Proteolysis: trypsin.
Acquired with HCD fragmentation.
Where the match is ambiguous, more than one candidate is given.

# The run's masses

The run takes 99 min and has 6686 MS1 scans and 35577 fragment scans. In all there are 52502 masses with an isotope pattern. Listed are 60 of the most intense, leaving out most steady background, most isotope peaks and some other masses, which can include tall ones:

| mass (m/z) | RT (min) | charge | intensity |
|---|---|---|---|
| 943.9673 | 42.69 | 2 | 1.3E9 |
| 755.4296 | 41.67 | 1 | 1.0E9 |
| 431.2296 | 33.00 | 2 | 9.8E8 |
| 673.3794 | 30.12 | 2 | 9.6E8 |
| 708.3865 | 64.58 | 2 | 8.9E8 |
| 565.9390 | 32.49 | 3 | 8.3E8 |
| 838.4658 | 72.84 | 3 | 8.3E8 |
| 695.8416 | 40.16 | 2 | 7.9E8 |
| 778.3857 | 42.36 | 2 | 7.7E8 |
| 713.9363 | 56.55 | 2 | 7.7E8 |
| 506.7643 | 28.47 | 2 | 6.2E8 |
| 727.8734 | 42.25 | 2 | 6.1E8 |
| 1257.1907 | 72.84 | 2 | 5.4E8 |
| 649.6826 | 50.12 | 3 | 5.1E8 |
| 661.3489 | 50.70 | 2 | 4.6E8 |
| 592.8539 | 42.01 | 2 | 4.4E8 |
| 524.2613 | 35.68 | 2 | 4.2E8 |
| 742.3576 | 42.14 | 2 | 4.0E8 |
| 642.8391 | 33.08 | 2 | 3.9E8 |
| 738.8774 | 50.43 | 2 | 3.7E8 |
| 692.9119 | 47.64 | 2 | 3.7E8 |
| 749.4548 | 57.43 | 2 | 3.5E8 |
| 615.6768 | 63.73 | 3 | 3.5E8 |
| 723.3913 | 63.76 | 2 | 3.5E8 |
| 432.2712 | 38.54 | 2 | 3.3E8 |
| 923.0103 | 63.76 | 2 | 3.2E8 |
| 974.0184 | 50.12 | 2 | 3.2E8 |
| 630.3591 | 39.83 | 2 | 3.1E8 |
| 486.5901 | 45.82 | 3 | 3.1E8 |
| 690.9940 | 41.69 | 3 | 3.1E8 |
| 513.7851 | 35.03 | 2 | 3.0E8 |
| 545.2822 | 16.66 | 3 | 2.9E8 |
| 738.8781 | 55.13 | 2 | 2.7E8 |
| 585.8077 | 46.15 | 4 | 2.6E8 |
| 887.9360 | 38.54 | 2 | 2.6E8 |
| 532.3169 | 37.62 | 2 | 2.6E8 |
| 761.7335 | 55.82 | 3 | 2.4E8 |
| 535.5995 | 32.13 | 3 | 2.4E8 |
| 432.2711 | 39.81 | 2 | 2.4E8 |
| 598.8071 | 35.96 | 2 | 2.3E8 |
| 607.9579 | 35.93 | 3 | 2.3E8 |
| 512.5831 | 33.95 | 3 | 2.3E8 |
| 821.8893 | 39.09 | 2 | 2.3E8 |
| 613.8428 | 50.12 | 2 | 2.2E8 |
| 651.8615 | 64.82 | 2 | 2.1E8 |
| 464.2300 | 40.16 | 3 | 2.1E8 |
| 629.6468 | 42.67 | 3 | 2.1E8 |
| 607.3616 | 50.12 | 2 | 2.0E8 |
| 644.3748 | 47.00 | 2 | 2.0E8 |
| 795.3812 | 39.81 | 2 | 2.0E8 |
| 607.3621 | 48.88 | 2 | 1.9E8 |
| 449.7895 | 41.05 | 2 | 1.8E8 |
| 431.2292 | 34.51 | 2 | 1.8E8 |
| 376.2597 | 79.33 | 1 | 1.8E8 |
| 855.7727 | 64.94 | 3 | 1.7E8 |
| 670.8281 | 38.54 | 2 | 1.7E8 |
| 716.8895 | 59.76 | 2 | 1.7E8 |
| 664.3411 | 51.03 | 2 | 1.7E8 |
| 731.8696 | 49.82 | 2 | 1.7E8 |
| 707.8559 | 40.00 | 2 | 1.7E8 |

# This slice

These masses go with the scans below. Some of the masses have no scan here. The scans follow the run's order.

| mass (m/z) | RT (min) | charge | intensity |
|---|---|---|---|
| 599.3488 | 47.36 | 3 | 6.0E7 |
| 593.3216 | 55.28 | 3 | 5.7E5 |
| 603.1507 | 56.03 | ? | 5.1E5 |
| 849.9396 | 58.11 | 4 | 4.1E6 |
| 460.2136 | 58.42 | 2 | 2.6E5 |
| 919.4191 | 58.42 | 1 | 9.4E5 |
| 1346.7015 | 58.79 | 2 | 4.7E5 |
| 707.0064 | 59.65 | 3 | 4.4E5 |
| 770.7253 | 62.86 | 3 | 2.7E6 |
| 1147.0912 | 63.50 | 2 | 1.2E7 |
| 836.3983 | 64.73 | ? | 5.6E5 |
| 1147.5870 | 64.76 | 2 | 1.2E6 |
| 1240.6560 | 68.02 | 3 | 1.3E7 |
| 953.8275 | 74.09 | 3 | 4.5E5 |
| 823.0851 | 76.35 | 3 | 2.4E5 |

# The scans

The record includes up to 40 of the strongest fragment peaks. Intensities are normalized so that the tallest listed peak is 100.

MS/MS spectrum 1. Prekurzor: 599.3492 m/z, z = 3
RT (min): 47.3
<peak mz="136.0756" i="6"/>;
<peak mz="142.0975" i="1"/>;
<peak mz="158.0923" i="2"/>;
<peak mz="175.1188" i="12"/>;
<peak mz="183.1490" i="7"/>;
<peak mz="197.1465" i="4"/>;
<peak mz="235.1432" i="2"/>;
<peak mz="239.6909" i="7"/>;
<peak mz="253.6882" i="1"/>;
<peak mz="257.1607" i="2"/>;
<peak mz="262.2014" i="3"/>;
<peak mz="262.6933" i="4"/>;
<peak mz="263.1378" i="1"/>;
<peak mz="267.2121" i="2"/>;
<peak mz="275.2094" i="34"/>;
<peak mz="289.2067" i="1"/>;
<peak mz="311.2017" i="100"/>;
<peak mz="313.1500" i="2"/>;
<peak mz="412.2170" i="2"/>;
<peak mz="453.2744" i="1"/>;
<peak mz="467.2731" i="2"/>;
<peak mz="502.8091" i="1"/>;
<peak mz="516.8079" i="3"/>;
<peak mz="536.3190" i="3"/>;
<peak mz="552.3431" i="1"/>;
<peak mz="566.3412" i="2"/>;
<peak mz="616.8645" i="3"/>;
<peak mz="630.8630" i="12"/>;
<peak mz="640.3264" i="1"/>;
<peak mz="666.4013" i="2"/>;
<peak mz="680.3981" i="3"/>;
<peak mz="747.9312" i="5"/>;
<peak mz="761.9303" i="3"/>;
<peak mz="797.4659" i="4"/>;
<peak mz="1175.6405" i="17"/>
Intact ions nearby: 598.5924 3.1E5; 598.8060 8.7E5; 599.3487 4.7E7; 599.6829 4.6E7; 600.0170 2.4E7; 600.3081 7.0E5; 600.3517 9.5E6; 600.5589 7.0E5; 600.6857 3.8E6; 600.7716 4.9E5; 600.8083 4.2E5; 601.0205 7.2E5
Identified fragments: 158.0923 -> y1-NH3+ | 175.1188 -> y1+ | 453.2744 -> y7++ | 502.8091 -> b9++ | 552.3431 -> b10++ | 797.4659 -> y13-H2O++
Peptide: SPIVLHFPLVNRTFR - very low; else RQKPGGDITLGELLKK[Carbamyl] - very low

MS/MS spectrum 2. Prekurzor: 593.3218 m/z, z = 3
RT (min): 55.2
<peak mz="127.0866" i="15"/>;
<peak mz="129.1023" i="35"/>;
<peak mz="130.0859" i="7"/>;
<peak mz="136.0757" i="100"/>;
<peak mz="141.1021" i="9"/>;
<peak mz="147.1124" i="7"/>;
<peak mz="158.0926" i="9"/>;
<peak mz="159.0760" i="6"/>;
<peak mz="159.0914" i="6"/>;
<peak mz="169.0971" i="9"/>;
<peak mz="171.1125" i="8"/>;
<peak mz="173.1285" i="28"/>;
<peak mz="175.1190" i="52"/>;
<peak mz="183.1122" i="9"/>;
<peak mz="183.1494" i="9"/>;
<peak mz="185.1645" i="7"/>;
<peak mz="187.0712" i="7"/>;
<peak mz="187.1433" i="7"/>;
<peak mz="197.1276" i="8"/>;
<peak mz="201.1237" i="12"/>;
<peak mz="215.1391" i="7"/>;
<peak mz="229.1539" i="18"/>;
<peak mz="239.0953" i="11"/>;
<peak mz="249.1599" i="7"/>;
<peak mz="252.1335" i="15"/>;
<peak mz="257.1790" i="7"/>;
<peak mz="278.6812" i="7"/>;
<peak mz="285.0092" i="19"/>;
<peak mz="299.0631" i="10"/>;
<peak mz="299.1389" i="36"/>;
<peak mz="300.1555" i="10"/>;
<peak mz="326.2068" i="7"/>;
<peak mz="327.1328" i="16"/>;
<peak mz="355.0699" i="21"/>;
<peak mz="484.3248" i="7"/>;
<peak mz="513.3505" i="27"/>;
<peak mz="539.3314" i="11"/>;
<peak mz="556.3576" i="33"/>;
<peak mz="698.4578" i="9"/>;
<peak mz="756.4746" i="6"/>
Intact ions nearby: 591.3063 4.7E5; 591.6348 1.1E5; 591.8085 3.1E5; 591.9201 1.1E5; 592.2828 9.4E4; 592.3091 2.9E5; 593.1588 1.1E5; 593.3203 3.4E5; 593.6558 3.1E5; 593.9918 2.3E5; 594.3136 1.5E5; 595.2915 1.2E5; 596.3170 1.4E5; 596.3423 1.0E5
Identified fragments: 136.0757 -> imm. Y | 141.1021 -> PA-CO internal | 158.0926 -> y1-NH3+ | 159.0760 -> GE-CO internal | 169.0971 -> PA internal | 171.1125 -> IG internal | 173.1285 -> TV-CO internal | 175.1190 -> y1+ | 183.1122 -> TV-H2O internal | 187.0712 -> GE internal | 197.1276 -> VP internal | 201.1237 -> TV internal | 278.6812 -> y4++ | 299.1389 -> a2+ | 300.1555 -> IGE internal | 327.1328 -> b2+ | 539.3314 -> y4-NH3+ | 556.3576 -> y4+ | 756.4746 -> y6+
Peptide: YYIGEIDPATVPLK[Carbamyl]R - low

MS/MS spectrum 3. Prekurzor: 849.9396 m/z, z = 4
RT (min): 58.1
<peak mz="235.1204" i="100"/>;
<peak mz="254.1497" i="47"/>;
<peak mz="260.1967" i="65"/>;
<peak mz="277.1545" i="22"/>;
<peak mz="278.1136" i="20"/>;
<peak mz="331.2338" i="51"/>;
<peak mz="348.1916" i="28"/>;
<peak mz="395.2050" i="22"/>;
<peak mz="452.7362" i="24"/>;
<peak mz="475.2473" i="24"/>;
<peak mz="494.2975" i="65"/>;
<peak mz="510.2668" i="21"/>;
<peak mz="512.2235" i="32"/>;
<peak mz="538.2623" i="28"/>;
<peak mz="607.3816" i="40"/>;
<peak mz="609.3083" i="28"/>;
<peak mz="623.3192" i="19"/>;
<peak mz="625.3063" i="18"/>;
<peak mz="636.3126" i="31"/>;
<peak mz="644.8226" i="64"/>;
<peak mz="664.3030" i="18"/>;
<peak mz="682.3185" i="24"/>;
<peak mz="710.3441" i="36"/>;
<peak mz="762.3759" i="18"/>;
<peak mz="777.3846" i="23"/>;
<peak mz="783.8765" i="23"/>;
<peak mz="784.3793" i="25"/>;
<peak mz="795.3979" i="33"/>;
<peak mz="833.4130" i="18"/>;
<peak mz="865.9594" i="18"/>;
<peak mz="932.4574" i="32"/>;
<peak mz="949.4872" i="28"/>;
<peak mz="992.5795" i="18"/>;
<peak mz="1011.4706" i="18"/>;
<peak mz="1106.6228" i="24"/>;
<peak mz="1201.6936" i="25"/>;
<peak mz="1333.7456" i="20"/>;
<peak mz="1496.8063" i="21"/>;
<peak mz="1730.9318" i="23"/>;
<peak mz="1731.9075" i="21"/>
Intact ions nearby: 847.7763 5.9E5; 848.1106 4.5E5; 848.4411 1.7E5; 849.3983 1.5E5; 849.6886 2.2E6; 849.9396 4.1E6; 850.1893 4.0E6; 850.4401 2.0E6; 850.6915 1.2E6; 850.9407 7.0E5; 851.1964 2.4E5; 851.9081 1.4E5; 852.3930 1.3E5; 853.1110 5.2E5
Identified fragments: 235.1204 -> PH internal | 254.1497 -> b3-H2O+ | 260.1967 -> y2+ | 277.1545 -> IY internal | 278.1136 -> YN internal | 331.2338 -> y3+ | 348.1916 -> IYA internal | 395.2050 -> HGSL internal | 494.2975 -> y4+ | 510.2668 -> a5+ | 512.2235 -> PHYN internal | 538.2623 -> b5+ | 607.3816 -> y5+ | 625.3063 -> PHYNL internal | 664.3030 -> b7-H2O+ | 682.3185 -> b7+ | 777.3846 -> b8-H2O+ | 784.3793 -> b14++ | 795.3979 -> b8+ | 865.9594 -> y15++ | 932.4574 -> b9+ | 992.5795 -> y9+ | 1106.6228 -> y10+ | 1201.6936 -> y11-H2O+ | 1333.7456 -> y12+ | 1496.8063 -> y13+ | 1730.9318 -> y15+
Peptide: LSAEHGSLHK[Methyl]NTMFVPHYNLNANSIIYALK - very low

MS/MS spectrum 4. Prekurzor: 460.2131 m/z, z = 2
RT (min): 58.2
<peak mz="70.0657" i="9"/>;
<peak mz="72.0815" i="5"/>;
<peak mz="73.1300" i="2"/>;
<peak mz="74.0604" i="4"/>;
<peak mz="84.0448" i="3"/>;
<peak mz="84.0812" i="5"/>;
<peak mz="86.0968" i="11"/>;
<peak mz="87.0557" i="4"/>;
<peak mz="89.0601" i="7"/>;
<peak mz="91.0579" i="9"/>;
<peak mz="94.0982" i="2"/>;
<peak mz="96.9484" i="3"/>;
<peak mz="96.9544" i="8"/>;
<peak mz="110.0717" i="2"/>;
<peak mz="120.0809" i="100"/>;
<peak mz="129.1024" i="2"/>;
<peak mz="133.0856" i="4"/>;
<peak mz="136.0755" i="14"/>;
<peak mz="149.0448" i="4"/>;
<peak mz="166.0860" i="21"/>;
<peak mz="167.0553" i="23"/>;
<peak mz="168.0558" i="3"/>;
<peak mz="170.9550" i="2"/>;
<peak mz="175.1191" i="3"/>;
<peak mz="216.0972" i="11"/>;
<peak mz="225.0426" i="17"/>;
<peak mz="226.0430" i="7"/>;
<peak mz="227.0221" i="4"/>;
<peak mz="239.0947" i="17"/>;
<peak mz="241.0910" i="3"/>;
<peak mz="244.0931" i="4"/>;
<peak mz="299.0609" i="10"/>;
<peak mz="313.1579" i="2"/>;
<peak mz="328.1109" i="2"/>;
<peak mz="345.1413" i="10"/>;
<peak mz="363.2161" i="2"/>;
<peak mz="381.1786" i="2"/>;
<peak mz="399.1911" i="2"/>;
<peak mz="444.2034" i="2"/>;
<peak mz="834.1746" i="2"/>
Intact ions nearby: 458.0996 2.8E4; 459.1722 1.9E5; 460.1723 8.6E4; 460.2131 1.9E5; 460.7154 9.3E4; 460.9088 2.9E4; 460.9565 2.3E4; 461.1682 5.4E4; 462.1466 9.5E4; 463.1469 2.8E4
Identified fragments: 72.0815 -> imm. V | 74.0604 -> a1+ | 84.0448 -> imm. E-H2O | 87.0557 -> imm. N | 120.0809 -> imm. F | 136.0755 -> imm. Y | 166.0860 -> y1+ | 216.0972 -> b2+ | 244.0931 -> NE internal | 313.1579 -> y2+ | 328.1109 -> b3-NH3+ | 345.1413 -> b3+ | 444.2034 -> b4+
Peptide: TNEVYFF - high

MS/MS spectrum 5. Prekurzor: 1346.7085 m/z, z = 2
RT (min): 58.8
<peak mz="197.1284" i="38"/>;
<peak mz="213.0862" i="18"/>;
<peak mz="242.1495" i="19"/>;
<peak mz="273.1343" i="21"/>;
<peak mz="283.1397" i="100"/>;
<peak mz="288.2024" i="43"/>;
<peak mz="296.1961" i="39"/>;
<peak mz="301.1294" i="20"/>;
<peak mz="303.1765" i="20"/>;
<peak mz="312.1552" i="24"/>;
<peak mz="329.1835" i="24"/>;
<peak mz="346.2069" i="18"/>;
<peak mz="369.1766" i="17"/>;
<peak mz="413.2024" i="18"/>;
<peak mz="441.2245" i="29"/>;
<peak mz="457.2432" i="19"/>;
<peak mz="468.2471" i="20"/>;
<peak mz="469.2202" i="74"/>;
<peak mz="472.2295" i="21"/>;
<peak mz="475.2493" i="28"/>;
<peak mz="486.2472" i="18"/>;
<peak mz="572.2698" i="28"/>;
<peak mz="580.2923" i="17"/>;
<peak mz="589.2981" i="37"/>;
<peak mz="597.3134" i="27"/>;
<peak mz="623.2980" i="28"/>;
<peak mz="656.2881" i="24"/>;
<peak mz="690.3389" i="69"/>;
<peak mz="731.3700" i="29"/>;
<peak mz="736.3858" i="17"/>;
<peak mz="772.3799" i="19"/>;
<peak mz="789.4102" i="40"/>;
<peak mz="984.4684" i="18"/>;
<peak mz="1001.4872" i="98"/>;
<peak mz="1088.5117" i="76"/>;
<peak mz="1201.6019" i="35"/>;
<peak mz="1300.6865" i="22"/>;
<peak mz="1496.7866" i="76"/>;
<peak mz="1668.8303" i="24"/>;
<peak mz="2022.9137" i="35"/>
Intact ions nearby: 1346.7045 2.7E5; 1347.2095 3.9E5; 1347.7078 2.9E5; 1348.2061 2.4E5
Identified fragments: nothing assigned
Peptide: no reliable match

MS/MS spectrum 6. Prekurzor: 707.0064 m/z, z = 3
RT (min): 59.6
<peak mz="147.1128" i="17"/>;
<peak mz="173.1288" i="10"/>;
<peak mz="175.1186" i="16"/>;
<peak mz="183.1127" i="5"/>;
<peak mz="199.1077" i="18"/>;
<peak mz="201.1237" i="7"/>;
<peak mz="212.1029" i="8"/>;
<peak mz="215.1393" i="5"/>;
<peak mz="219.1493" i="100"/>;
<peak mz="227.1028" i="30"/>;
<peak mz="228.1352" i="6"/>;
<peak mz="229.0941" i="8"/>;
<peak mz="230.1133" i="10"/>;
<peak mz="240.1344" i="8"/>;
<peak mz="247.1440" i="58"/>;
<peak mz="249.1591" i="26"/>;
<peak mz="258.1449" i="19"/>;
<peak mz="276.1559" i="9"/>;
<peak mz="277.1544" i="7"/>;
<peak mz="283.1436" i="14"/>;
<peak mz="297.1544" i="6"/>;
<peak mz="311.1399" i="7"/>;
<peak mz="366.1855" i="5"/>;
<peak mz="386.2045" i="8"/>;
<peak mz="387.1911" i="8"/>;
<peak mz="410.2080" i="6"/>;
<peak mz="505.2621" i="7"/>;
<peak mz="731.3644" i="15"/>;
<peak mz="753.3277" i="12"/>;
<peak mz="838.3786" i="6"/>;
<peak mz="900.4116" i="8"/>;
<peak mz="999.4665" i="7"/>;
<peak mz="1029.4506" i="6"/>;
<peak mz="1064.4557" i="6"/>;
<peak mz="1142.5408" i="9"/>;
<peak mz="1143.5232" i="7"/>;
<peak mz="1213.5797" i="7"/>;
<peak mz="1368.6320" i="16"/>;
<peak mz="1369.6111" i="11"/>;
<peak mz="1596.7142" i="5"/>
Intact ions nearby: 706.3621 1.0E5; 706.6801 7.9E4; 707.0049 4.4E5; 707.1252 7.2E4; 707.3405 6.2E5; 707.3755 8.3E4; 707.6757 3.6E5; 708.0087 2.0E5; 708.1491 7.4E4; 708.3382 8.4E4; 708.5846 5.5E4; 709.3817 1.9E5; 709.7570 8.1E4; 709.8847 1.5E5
Identified fragments: 147.1128 -> y1+ | 199.1077 -> PE-CO internal | 212.1029 -> NP internal | 219.1493 -> a2+ | 227.1028 -> PE internal | 228.1352 -> LGG internal | 229.0941 -> GGN internal | 230.1133 -> TQ internal | 247.1440 -> b2+ | 249.1591 -> YL-CO internal | 258.1449 -> y2-H2O+ | 276.1559 -> y2+ | 277.1544 -> YL internal | 283.1436 -> FY-CO internal | 311.1399 -> FY internal | 366.1855 -> y6++ | 386.2045 -> y3-H2O+ | 387.1911 -> y3-NH3+ | 410.2080 -> b3+ | 505.2621 -> y4+ | 731.3644 -> y6+ | 1029.4506 -> y8+ | 1142.5408 -> y9+ | 1368.6320 -> y11+ | 1596.7142 -> y14+
Peptide: VFYLGGNPEIEFPETQEK, carrying a sodium ion in place of a proton (+21.982 Da) at an undetermined site - high

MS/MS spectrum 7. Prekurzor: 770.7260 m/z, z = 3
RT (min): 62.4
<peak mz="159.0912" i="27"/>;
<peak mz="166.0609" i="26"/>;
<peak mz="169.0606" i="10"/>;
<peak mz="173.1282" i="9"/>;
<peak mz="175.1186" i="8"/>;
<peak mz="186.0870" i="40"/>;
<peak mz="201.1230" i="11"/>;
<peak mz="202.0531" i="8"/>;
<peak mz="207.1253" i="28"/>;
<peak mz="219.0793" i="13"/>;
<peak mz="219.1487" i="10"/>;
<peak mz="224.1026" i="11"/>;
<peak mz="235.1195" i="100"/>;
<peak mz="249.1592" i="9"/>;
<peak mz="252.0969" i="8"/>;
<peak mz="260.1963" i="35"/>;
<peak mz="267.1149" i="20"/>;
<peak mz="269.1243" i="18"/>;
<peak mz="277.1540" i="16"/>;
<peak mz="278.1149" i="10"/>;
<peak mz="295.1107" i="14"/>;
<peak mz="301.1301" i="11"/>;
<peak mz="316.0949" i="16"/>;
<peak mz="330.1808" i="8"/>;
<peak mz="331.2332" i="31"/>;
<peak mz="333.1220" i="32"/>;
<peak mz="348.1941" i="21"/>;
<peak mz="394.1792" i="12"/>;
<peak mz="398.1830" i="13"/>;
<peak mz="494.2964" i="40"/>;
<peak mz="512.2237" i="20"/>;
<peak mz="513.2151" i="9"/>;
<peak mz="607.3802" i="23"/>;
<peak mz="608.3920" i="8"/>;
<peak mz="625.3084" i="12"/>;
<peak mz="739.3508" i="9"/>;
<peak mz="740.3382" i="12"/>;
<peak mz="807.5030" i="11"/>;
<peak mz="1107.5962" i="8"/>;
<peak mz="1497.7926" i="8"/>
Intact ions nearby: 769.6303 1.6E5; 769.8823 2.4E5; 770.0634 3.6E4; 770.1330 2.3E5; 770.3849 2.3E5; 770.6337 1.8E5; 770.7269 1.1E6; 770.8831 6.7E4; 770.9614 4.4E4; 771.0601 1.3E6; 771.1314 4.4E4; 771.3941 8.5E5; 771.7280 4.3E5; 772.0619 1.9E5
Identified fragments: 169.0606 -> b2-NH3+ | 186.0870 -> b2+ | 260.1963 -> y2+ | 269.1243 -> b3-CH4SO+ | 316.0949 -> b3-NH3+ | 331.2332 -> y3+ | 333.1220 -> b3+ | 348.1941 -> IYA internal | 394.1792 -> M[Oxidation]FV internal | 398.1830 -> b7-H2O++ | 494.2964 -> y4+ | 512.2237 -> PHYN internal | 607.3802 -> y5+ | 625.3084 -> PHYNL internal | 740.3382 -> PHYNLN[Deamidated] internal | 807.5030 -> y7+ | 1107.5962 -> y10+ | 1497.7926 -> y13+
Peptide: NAM[Oxidation]FVPHYNLN[Deamidated]ANSIIYALK - very low; else NAM[Oxidation]FVPHYNLN[Deamidated]ANSILYALK - very low; else NAM[Oxidation]FVPHYNLNAN[Deamidated]SIIYALK - very low

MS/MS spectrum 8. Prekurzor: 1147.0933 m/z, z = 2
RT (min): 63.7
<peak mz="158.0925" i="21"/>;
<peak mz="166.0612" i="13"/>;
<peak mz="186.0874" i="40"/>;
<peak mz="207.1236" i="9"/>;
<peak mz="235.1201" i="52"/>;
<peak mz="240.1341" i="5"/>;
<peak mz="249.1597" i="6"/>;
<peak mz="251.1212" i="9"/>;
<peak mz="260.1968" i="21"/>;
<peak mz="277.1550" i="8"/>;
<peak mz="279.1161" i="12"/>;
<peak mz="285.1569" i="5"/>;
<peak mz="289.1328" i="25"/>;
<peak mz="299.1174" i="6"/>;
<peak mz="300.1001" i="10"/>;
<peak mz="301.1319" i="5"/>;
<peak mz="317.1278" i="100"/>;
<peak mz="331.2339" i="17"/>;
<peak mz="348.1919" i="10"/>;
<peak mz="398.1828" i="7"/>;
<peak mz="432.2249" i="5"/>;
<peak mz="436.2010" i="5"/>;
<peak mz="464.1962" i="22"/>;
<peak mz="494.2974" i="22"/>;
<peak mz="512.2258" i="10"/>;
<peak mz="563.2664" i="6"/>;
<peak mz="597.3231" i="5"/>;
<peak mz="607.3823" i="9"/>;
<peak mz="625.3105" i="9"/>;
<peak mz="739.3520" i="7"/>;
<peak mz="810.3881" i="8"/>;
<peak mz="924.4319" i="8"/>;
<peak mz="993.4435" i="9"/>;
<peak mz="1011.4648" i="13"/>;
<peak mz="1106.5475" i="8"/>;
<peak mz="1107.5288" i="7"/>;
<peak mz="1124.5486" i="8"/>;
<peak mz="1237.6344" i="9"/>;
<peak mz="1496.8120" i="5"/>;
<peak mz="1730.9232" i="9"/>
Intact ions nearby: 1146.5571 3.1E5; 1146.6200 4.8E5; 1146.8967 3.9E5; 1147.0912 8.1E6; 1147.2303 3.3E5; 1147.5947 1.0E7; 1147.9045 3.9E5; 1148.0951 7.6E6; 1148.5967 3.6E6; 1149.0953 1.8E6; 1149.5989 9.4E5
Identified fragments: 158.0925 -> a2+ | 186.0874 -> b2+ | 207.1236 -> PH-CO internal | 235.1201 -> PH internal | 249.1597 -> IY-CO internal | 251.1212 -> MF-CO internal | 260.1968 -> y2+ | 277.1550 -> IY internal | 279.1161 -> MF internal | 289.1328 -> a3+ | 299.1174 -> b3-H2O+ | 300.1001 -> b3-NH3+ | 301.1319 -> HY internal | 317.1278 -> b3+ | 331.2339 -> y3+ | 348.1919 -> IYA internal | 398.1828 -> PHY internal | 436.2010 -> a4+ | 464.1962 -> b4+ | 494.2974 -> y4+ | 512.2258 -> PHYN internal | 563.2664 -> b5+ | 607.3823 -> y5+ | 625.3105 -> PHYNL internal | 739.3520 -> PHYNLN internal | 1496.8120 -> y13+ | 1730.9232 -> y15+
Peptide: NAMFVPHYNLNANSIIYALK - low; else NAMFVPHYNLNANSILYALK - low
I/L variants: identical fragment masses.

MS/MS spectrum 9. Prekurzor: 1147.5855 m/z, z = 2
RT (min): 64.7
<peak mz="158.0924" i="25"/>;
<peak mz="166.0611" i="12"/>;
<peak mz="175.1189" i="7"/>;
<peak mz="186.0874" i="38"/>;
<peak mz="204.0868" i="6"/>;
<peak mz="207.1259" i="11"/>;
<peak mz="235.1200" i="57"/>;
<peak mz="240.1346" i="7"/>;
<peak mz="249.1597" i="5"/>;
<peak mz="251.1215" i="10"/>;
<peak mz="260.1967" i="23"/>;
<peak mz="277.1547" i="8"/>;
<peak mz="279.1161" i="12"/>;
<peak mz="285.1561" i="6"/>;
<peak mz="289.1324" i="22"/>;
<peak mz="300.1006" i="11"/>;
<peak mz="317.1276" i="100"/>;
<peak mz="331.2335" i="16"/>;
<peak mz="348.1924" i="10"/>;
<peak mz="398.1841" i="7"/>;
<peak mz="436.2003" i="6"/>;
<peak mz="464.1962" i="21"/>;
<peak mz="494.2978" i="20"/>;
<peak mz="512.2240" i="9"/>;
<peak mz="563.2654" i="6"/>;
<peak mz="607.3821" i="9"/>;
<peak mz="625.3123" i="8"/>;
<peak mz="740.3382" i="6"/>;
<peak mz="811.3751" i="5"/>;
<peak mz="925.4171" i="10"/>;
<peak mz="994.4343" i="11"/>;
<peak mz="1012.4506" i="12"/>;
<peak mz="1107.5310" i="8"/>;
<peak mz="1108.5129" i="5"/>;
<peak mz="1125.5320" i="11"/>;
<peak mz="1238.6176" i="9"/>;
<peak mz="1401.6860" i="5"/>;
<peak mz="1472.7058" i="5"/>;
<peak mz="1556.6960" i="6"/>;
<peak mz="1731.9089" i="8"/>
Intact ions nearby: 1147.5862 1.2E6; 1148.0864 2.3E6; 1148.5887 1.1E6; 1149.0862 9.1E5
Identified fragments: 158.0924 -> a2+ | 186.0874 -> b2+ | 207.1259 -> PH-CO internal | 235.1200 -> PH internal | 249.1597 -> IY-CO internal | 251.1215 -> MF-CO internal | 260.1967 -> y2+ | 277.1547 -> IY internal | 279.1161 -> MF internal | 289.1324 -> a3+ | 300.1006 -> b3-NH3+ | 317.1276 -> b3+ | 331.2335 -> y3+ | 348.1924 -> IYA internal | 398.1841 -> PHY internal | 436.2003 -> a4+ | 464.1962 -> b4+ | 494.2978 -> y4+ | 563.2654 -> b5+ | 607.3821 -> y5+ | 740.3382 -> PHYN[Deamidated]LN internal | 1556.6960 -> b14-H2O+ | 1731.9089 -> y15+
Peptide: NAMFVPHYN[Deamidated]LNANSIIYALK - very low; else NAMFVPHYN[Deamidated]LNANSILYALK - very low; else NAMFVPHYNLN[Deamidated]ANSIIYALK - very low; else NAMFVPHYNLNAN[Deamidated]SIIYALK - very low

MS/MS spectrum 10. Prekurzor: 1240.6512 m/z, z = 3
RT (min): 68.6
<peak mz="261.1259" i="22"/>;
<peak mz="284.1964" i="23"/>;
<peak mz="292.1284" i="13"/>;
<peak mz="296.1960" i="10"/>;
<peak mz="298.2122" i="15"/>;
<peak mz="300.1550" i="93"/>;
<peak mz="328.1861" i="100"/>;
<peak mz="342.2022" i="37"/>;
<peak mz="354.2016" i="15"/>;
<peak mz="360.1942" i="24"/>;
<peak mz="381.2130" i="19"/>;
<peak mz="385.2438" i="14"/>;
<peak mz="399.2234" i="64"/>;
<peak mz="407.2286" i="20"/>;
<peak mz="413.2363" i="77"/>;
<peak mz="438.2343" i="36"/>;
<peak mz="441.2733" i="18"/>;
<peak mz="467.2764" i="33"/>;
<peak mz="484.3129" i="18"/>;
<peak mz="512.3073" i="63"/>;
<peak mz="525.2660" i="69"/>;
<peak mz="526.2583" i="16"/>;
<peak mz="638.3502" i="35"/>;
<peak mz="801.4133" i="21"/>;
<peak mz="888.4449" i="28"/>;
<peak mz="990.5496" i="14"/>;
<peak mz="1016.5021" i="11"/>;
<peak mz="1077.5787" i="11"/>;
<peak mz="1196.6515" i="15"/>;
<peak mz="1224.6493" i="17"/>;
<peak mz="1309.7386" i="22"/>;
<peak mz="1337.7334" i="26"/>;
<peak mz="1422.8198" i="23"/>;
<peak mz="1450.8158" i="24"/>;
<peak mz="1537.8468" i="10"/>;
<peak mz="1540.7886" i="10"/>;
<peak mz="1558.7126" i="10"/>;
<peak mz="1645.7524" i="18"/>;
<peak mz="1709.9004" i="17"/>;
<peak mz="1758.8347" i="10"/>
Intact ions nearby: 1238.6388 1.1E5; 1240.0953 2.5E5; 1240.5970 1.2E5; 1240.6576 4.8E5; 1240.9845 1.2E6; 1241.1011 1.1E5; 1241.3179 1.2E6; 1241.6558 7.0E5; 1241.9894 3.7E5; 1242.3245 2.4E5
Identified fragments: 292.1284 -> SGF internal | 298.2122 -> LAI internal | 300.1550 -> DLA internal | 328.1861 -> b3+ | 342.2022 -> LDL internal | 381.2130 -> y3+ | 413.2363 -> LDLA internal | 438.2343 -> y4+ | 441.2733 -> b4+ | 484.3129 -> a5+ | 512.3073 -> b5+ | 525.2660 -> y5+ | 638.3502 -> y6+ | 801.4133 -> y7+ | 888.4449 -> y8+ | 1016.5021 -> y9+ | 1558.7126 -> y14+ | 1645.7524 -> y15+ | 1758.8347 -> y16+
Peptide: VLDLAIPVNRPGQLQSFLLSGN[Deamidated]QNQQSYLSGFSK - very low; else VLDLAIPVNRPGQLQSFLLSGNQN[Deamidated]QQSYLSGFSK - very low; else VLDLAIPVNRPGQLQSFLLSGNQNQ[Deamidated]QSYLSGFSK - very low; else VLDLAIPVNRPGQLQSFLLSGNQ[Deamidated]NQQSYLSGFSK - very low
Same sequence; the site is what is uncertain.

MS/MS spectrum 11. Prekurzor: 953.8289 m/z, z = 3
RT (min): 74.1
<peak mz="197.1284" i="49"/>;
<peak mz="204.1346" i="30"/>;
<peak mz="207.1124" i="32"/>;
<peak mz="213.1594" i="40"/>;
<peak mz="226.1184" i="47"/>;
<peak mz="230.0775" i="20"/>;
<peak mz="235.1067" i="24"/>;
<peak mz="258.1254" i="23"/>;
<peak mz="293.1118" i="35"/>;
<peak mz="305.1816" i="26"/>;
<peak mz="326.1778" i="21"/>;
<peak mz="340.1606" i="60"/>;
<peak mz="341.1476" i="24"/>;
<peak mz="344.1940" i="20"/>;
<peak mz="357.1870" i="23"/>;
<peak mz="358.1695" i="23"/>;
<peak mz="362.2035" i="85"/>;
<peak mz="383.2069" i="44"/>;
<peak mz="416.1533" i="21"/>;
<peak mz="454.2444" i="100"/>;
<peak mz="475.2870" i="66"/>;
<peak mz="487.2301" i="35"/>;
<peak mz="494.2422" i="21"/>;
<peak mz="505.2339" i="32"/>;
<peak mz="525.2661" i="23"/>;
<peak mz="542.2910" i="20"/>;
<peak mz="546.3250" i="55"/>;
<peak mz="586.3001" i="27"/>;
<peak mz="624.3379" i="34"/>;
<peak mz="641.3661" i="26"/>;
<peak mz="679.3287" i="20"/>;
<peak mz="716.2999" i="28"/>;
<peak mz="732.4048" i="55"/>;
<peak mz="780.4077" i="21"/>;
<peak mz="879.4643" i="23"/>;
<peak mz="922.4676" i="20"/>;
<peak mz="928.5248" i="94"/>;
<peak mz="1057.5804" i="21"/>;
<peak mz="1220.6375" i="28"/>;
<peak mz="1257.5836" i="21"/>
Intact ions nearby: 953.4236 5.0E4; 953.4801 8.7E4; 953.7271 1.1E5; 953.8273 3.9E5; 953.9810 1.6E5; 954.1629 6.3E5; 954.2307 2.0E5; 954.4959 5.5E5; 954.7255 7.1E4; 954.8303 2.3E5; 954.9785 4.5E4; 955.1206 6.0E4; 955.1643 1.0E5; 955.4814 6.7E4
Identified fragments: 197.1284 -> PV internal | 204.1346 -> y2+ | 207.1124 -> AY-CO internal | 213.1594 -> VL internal | 230.0775 -> DN internal | 235.1067 -> AY internal | 258.1254 -> WA internal | 293.1118 -> YE internal | 305.1816 -> y3+ | 344.1940 -> y4-H2O+ | 358.1695 -> ADK[Carbamyl] internal | 362.2035 -> y4+ | 383.2069 -> PVW internal | 416.1533 -> NWD internal | 454.2444 -> PVWA internal | 475.2870 -> y5+ | 487.2301 -> VSNW internal | 525.2661 -> b5-NH3+ | 542.2910 -> b5+ | 546.3250 -> y6+ | 624.3379 -> b6-NH3+ | 641.3661 -> b6+ | 732.4048 -> y7+ | 928.5248 -> y9+ | 1220.6375 -> y11+ | 1257.5836 -> b11+
Peptide: AIADK[Carbamyl]VSNWDNVVLAYEPVWAIGTGK - very low

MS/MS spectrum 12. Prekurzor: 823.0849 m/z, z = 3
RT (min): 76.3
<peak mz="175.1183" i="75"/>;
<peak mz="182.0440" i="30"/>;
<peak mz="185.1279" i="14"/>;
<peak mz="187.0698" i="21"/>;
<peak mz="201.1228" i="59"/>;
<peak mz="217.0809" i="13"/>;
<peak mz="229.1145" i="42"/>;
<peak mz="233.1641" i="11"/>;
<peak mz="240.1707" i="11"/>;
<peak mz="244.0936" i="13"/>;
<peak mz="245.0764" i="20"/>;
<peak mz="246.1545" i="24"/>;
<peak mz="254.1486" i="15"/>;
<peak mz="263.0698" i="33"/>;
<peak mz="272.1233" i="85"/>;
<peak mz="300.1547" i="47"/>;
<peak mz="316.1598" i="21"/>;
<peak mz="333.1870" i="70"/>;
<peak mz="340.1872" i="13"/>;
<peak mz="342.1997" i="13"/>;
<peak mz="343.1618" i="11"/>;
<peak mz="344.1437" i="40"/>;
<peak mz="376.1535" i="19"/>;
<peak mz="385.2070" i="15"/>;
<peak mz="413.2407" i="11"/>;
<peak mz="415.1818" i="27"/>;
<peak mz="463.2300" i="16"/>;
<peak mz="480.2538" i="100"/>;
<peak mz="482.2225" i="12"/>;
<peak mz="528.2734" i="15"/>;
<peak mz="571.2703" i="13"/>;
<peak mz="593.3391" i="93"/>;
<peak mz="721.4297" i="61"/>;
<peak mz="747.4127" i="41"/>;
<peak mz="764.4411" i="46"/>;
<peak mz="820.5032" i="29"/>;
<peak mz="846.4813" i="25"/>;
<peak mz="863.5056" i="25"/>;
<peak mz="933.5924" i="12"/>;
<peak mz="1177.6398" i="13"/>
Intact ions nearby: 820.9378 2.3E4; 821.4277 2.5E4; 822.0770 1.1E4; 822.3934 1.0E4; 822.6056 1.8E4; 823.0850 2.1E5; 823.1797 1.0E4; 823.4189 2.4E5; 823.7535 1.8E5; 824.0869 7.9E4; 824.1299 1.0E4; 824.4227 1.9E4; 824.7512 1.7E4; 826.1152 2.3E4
Identified fragments: nothing assigned
Peptide: none found

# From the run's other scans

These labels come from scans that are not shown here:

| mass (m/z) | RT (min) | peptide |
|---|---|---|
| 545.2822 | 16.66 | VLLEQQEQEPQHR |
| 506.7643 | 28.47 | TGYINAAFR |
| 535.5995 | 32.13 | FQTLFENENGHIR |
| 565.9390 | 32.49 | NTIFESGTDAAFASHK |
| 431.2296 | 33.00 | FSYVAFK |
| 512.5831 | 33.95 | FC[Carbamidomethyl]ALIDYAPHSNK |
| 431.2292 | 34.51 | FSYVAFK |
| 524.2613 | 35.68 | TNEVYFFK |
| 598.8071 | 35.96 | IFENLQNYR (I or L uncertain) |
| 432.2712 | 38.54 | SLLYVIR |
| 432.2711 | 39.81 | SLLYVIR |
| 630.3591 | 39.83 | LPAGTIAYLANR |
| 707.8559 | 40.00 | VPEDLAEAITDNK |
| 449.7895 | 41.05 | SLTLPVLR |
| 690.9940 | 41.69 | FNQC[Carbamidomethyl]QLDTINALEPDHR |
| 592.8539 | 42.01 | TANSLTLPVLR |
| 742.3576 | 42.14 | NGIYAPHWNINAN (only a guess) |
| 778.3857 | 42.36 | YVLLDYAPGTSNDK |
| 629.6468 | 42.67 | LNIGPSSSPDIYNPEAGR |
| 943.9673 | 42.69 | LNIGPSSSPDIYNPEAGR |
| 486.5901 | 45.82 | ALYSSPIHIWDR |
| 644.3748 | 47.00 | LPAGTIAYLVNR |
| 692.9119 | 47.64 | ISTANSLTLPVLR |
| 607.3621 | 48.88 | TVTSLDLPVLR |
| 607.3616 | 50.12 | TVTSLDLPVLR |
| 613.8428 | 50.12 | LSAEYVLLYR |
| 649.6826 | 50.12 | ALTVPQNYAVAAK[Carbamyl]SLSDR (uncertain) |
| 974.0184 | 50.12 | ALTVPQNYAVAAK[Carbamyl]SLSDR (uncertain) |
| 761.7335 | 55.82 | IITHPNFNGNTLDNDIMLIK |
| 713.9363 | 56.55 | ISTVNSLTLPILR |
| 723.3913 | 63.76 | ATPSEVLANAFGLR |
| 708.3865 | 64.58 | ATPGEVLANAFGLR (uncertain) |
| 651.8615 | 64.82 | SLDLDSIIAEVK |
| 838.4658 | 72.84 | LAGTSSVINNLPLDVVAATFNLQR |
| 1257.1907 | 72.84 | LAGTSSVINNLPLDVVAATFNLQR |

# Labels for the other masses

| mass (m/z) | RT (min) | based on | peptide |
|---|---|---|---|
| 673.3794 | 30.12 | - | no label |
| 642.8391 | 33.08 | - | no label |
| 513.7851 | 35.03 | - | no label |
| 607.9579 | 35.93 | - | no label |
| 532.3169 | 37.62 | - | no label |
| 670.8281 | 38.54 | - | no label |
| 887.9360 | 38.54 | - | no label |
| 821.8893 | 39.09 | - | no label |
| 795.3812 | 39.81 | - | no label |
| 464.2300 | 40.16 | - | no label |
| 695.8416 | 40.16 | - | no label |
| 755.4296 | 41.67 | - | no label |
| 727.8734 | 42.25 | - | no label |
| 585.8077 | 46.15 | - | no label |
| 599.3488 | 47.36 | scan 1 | SPIVLHFPLVNRTFR (only a guess) |
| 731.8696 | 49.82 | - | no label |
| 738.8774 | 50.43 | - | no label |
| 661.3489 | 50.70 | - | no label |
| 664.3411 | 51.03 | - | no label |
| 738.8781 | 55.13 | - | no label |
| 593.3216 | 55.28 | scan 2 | YYIGEIDPATVPLK[Carbamyl]R (only a guess) |
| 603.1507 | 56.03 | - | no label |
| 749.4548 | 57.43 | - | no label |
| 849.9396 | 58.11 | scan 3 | LSAEHGSLHK[Methyl]NTMFVPHYNLNANSIIYALK (only a guess) |
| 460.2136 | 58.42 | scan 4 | TNEVYFF |
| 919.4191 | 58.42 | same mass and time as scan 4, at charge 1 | TNEVYFF |
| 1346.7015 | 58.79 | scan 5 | no label |
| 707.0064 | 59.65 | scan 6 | VFYLGGNPEIEFPETQEK with a sodium ion in place of a proton (+21.982 Da) (unlocalised) |
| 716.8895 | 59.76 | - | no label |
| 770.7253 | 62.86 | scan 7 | NAM[Oxidation]FVPHYNLN[Deamidated]ANSIIYALK (site uncertain) |
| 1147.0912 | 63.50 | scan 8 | NAMFVPHYNLNANSIIYALK (I or L uncertain) |
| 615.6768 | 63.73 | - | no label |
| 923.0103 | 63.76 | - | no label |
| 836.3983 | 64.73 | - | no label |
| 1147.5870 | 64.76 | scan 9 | NAMFVPHYN[Deamidated]LNANSIIYALK (site uncertain) |
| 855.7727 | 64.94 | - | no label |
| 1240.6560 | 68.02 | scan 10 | VLDLAIPVNRPGQLQSFLLSGN[Deamidated]QNQQSYLSGFSK (site uncertain) |
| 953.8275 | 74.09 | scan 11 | AIADK[Carbamyl]VSNWDNVVLAYEPVWAIGTGK (only a guess) |
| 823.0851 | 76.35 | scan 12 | no label |
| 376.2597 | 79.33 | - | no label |